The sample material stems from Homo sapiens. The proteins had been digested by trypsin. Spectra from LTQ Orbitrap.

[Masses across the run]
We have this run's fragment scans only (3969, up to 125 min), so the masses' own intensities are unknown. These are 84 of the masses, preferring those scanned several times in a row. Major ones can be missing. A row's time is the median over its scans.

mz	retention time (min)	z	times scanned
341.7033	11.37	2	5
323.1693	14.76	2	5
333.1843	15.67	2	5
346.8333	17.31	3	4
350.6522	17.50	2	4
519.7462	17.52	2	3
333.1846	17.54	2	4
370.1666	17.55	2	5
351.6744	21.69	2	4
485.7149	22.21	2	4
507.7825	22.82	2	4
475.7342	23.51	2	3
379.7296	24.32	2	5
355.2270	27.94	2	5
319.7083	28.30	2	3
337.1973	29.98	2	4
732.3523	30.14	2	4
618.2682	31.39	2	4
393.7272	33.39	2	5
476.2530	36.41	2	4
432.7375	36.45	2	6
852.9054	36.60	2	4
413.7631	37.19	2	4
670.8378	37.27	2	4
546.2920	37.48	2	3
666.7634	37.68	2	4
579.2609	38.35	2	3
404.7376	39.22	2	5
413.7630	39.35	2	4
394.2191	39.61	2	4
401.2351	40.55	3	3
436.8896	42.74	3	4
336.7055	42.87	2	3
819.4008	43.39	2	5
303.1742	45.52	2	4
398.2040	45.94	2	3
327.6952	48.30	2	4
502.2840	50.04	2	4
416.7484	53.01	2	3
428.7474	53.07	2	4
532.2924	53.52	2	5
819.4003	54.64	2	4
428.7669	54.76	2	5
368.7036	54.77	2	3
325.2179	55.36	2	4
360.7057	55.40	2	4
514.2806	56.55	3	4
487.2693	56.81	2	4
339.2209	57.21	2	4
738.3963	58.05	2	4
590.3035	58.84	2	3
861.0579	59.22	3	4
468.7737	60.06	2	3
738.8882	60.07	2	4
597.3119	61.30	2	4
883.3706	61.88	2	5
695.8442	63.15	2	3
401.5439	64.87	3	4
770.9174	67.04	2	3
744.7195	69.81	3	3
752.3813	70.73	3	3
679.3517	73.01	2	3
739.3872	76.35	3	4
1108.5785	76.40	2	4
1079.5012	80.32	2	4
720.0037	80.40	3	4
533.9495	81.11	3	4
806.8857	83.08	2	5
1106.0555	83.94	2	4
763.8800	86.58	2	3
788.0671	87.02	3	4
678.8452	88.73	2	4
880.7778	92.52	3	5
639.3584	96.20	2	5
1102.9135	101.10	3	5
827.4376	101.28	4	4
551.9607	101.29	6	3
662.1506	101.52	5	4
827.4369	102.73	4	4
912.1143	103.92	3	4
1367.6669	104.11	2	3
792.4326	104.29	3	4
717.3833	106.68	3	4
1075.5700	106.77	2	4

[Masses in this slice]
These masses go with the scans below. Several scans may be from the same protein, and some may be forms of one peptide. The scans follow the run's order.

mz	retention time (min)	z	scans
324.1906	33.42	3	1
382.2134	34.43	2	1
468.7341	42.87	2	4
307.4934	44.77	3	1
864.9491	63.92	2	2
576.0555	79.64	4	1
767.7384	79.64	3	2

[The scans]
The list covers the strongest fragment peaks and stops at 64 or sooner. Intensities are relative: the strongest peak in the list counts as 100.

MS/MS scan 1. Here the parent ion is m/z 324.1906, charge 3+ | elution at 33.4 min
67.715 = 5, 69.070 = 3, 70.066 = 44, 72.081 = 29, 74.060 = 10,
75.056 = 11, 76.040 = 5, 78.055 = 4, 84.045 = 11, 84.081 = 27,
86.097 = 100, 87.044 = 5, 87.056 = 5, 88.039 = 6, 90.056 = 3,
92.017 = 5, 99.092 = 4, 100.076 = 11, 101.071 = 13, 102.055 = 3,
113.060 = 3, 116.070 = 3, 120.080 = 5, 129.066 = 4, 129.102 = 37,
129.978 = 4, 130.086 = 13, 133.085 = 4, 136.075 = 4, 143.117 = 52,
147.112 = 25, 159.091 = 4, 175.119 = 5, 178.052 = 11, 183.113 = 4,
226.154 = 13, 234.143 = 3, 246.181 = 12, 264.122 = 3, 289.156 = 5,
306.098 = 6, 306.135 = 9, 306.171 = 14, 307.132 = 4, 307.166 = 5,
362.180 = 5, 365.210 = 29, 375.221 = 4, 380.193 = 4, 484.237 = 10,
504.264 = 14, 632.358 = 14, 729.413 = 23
Assigned peaks:
147.11 y1
74.06 y1 2+
246.18 y2
375.22 y3
504.26 y4
632.36 y5
729.41 y6
365.21 y6 2+
129.07 b2
129.10 y1-H2O
130.09 y1-NH3
101.07 a2
226.15 internal PK
484.24 internal PKEE
70.07 imm(P)
72.08 imm(V)
84.05 imm(E-H2O)
84.08 imm(K-NH3)
86.10 imm(L/I)
102.06 imm(E)
Candidate: AGIPKEEVK, 0.99

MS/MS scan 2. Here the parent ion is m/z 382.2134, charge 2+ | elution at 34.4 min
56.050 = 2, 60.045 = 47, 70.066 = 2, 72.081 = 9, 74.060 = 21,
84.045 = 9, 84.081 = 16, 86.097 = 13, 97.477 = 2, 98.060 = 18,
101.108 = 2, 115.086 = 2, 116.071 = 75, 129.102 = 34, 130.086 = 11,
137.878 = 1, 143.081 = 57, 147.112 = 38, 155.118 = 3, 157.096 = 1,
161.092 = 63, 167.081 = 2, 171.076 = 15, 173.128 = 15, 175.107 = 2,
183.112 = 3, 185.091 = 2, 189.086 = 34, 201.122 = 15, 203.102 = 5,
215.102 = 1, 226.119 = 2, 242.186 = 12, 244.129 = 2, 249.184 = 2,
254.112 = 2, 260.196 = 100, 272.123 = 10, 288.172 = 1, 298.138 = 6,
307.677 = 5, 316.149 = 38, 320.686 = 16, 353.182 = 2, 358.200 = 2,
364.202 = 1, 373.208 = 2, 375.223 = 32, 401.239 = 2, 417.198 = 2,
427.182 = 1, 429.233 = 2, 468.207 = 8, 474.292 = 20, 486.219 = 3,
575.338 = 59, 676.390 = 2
Assigned peaks:
147.11 y1
260.20 y2
375.22 y3
474.29 y4
575.34 y5
288.17 y5 2+
676.39 y6
189.09 b2
129.10 y1-H2O
130.09 y1-NH3
242.19 y2-H2O
358.20 y3-NH3
171.08 b2-H2O
272.12 b3-H2O
486.22 b5-H2O
60.05 a1
161.09 a2
373.21 prec-H2O 2+
173.13 internal TV-CO
175.11 internal TT-CO
183.11 internal TV-H2O
185.09 internal TT-H2O
201.12 internal TV
203.10 internal TT
215.10 internal VD
298.14 internal TVD-H2O
316.15 internal TVD
417.20 internal TTVD
429.23 internal TVDL
72.08 imm(V)
74.06 imm(T)
84.08 imm(K-NH3)
86.10 imm(L/I)
101.11 imm(K)
Candidate: STTVDLK, 0.99

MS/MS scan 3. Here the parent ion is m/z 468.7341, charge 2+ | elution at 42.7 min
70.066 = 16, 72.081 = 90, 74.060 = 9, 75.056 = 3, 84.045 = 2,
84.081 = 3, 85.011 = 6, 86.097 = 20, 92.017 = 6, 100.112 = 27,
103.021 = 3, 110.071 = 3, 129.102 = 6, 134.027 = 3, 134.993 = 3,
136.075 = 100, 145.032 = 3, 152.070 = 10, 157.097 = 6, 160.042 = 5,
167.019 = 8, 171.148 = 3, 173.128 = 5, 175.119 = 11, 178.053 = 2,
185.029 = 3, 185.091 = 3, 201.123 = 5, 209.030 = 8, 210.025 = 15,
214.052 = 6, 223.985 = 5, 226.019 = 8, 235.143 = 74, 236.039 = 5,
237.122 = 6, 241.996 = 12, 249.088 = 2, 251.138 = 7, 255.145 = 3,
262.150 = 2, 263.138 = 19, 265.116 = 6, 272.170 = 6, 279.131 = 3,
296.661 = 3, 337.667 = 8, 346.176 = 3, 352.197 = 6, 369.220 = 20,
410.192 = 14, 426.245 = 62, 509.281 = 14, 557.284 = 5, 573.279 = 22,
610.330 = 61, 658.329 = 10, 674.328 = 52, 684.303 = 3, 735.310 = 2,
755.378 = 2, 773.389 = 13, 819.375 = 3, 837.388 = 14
Assigned peaks:
175.12 y1
272.17 y2
369.22 y3
426.25 y4
573.28 y5
674.33 y6
337.67 y6 2+
837.39 y7
263.14 b2
255.15 y2-NH3
352.20 y3-NH3
509.28 y5-CH4SO
610.33 y6-CH4SO
773.39 y7-CH4SO
819.38 y7-H2O
410.19 y7-H2O 2+
346.18 b3-H2O
235.14 a2
237.12 internal YT-CO
249.09 internal TM[Oxidation]
265.12 internal YT
70.07 imm(P)
72.08 imm(V)
74.06 imm(T)
136.08 imm(Y)
Candidate: VYTM[Oxidation]GPPR, 0.99

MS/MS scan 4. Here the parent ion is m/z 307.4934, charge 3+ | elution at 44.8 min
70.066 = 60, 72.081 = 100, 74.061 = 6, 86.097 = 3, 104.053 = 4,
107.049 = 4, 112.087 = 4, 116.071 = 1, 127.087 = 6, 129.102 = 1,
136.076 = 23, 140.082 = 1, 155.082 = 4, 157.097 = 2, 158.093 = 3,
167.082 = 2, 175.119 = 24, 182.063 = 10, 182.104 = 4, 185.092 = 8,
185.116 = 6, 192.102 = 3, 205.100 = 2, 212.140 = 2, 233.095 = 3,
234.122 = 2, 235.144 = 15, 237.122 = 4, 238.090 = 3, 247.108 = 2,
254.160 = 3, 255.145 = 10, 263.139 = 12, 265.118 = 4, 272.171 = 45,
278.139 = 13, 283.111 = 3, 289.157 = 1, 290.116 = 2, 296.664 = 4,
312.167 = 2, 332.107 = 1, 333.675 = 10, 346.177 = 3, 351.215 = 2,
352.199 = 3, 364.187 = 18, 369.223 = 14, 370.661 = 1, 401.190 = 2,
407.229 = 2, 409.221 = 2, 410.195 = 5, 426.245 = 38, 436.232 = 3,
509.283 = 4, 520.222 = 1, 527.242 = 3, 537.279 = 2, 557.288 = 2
Relative to scan 3, the neutral mass is about 16.00 Da lighter. Recurring here: scan 3's b2, y1, y2, y3 and y4. Moved by the same mass: that scan's y5 to 557.29.
Assigned peaks:
175.12 y1
272.17 y2
369.22 y3
185.12 y3 2+
426.25 y4
557.29 y5
263.14 b2
364.19 b3
158.09 y1-NH3
254.16 y2-H2O
255.15 y2-NH3
351.22 y3-H2O
352.20 y3-NH3
409.22 y4-NH3
346.18 b3-H2O
235.14 a2
127.09 internal GP-CO
155.08 internal GP
205.10 internal TM-CO
233.10 internal TM
237.12 internal YT-CO
247.11 internal YT-H2O
265.12 internal YT
290.12 internal TMG
70.07 imm(P)
72.08 imm(V)
74.06 imm(T)
104.05 imm(M)
112.09 imm(R-NH3)
136.08 imm(Y)
Candidate: VYTMGPPR, 0.99

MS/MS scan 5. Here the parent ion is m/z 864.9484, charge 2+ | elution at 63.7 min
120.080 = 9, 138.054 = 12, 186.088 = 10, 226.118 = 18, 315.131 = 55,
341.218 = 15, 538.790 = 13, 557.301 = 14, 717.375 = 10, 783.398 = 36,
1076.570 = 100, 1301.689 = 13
Assigned peaks:
557.30 y6
783.40 y8
1076.57 y11
538.79 y11 2+
1301.69 y13
186.09 b2
315.13 b3
226.12 internal PQ
Candidate: ANELPQPPVPEPANAGK, 0.90

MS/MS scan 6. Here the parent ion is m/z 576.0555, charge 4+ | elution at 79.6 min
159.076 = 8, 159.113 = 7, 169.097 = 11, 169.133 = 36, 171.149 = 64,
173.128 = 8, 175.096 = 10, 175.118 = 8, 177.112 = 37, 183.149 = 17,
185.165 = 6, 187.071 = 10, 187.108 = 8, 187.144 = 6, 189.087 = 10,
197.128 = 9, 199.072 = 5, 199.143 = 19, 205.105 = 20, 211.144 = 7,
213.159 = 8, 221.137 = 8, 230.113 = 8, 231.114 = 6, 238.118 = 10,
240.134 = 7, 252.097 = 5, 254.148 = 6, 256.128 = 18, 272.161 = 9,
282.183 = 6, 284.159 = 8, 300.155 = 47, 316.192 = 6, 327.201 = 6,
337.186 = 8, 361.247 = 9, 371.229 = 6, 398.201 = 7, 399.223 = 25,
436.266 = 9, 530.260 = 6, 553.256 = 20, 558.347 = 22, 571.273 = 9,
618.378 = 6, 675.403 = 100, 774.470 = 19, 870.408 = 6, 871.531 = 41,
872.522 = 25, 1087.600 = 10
Assigned peaks:
361.25 y3
618.38 y6
675.40 y7
774.47 y8
871.53 y9
436.27 y9 2+
1087.60 y11
187.07 b2
300.16 b3
399.22 b4
530.26 b5
159.08 a2
272.16 a3
371.23 a4
238.12 internal PAS-H2O
254.15 internal PVG
256.13 internal PAS
398.20 internal QTPA
571.27 internal PASVSE
Candidate: ADIVMTQTPASVSEPVGGTVTIK, 0.90

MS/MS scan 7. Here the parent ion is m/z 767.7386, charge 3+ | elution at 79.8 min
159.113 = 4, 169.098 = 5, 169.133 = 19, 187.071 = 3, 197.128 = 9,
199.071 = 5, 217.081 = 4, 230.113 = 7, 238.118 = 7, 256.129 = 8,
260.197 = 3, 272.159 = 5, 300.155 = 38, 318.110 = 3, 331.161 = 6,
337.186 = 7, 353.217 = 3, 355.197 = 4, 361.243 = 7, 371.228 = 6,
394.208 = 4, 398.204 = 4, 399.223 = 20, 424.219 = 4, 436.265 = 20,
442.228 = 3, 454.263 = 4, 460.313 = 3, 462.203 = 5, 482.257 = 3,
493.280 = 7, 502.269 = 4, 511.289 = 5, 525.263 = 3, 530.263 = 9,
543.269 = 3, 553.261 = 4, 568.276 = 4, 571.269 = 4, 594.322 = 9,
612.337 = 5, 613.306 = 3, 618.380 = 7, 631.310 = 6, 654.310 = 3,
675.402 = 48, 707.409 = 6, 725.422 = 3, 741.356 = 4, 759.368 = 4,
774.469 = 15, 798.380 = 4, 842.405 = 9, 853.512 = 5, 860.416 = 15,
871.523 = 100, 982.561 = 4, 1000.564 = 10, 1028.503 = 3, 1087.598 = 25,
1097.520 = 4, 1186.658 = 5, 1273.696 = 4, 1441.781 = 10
Same neutral mass as scan 6, at another charge and at about the same time. Recurring here: that scan's b5, y3, y6, y7, y8, y9, y9 2+ and y11.
Assigned peaks:
260.20 y2
361.24 y3
460.31 y4
618.38 y6
675.40 y7
774.47 y8
871.52 y9
436.27 y9 2+
1000.56 y10
1087.60 y11
1186.66 y12
1273.70 y13
1441.78 y15
187.07 b2
300.16 b3
399.22 b4
530.26 b5
631.31 b6
759.37 b7
860.42 b8
1028.50 b10
853.51 y9-H2O
982.56 y10-H2O
741.36 b7-H2O
842.41 b8-H2O
1097.52 b11-H2O
272.16 a3
371.23 a4
502.27 a5
169.10 internal PA
169.13 internal PV-CO
197.13 internal PV
199.07 internal SE-H2O
217.08 internal SE
230.11 internal TQ
238.12 internal PAS-H2O
256.13 internal PAS
331.16 internal TQT
355.20 internal PASV
398.20 internal QTPA
442.23 internal PASVS
462.20 internal MTQT
511.29 internal PVGGTV
571.27 internal PASVSE
Candidate: ADIVMTQTPASVSEPVGGTVTIK, 0.99

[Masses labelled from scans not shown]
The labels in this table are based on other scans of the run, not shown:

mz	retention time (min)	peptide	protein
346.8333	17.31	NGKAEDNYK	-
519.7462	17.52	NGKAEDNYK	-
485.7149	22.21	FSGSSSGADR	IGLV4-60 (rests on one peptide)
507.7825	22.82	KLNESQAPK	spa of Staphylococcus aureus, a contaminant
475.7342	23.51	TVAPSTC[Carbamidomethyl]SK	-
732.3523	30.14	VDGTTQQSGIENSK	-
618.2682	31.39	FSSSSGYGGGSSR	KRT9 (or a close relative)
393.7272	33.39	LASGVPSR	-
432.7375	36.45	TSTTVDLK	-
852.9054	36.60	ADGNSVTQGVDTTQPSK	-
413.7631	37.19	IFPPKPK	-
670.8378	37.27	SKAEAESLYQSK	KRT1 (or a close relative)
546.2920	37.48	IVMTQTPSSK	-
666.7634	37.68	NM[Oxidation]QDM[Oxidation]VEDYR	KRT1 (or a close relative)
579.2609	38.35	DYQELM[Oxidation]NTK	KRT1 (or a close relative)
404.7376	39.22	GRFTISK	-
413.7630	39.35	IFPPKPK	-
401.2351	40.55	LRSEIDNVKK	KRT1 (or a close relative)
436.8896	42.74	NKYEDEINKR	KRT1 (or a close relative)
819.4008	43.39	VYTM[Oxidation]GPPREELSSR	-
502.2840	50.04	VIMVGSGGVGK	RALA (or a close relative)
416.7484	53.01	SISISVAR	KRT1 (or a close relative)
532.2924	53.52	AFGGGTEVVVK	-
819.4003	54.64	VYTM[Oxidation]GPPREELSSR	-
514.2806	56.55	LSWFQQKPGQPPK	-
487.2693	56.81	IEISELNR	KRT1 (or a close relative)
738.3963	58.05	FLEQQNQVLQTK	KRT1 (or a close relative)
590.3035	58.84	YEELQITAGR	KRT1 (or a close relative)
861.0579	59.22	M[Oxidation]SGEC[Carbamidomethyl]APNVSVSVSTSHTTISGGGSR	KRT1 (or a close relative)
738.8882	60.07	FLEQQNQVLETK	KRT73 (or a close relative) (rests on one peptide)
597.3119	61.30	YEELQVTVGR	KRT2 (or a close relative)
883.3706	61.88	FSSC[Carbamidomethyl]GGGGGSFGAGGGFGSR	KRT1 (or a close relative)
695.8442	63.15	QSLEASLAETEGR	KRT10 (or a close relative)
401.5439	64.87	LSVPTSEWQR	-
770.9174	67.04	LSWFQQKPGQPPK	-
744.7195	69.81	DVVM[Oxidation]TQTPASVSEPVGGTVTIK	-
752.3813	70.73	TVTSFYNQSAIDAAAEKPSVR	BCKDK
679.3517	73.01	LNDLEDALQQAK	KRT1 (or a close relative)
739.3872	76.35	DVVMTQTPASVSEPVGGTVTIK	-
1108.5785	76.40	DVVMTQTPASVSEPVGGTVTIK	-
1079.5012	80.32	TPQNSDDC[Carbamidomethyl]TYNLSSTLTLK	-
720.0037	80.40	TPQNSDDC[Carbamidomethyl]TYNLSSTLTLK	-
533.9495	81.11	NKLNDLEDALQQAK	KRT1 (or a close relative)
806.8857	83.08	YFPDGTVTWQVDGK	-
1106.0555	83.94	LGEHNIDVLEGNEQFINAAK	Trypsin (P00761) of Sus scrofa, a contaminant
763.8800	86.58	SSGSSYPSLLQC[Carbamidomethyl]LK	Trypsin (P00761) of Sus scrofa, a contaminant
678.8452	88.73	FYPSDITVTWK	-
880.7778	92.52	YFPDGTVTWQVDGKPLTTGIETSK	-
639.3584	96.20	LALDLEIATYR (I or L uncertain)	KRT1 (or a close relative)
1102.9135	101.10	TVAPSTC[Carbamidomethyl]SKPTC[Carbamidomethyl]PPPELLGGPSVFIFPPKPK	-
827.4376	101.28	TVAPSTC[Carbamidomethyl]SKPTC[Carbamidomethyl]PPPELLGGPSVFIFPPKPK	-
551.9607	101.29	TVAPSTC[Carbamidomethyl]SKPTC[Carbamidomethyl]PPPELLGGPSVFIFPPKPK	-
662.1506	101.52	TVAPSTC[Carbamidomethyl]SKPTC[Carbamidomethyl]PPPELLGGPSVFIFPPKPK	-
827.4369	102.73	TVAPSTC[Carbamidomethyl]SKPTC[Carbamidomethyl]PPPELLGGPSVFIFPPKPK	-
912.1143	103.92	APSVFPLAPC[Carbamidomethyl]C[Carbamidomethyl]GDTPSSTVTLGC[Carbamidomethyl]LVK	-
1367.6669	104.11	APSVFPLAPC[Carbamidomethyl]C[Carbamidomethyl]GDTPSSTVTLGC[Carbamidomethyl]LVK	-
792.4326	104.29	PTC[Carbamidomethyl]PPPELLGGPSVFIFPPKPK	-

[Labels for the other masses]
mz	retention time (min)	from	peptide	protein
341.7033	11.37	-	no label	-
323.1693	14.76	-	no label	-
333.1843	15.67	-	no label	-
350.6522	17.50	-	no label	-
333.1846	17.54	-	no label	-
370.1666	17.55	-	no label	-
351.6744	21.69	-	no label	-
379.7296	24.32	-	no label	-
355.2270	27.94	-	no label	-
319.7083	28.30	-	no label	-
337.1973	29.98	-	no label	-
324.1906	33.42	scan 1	AGIPKEEVK	ACAT1
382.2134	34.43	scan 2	STTVDLK	-
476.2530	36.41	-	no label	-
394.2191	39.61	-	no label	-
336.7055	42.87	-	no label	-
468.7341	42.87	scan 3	VYTM[Oxidation]GPPR	-
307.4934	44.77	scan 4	VYTMGPPR	-
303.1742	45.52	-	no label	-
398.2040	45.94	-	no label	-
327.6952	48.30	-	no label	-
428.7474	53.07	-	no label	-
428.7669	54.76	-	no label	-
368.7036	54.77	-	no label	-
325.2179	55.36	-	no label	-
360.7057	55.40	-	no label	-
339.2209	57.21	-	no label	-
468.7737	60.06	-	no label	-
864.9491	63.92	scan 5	ANELPQPPVPEPANAGK	GTF2I
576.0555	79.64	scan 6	ADIVMTQTPASVSEPVGGTVTIK	-
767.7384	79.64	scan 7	ADIVMTQTPASVSEPVGGTVTIK	-
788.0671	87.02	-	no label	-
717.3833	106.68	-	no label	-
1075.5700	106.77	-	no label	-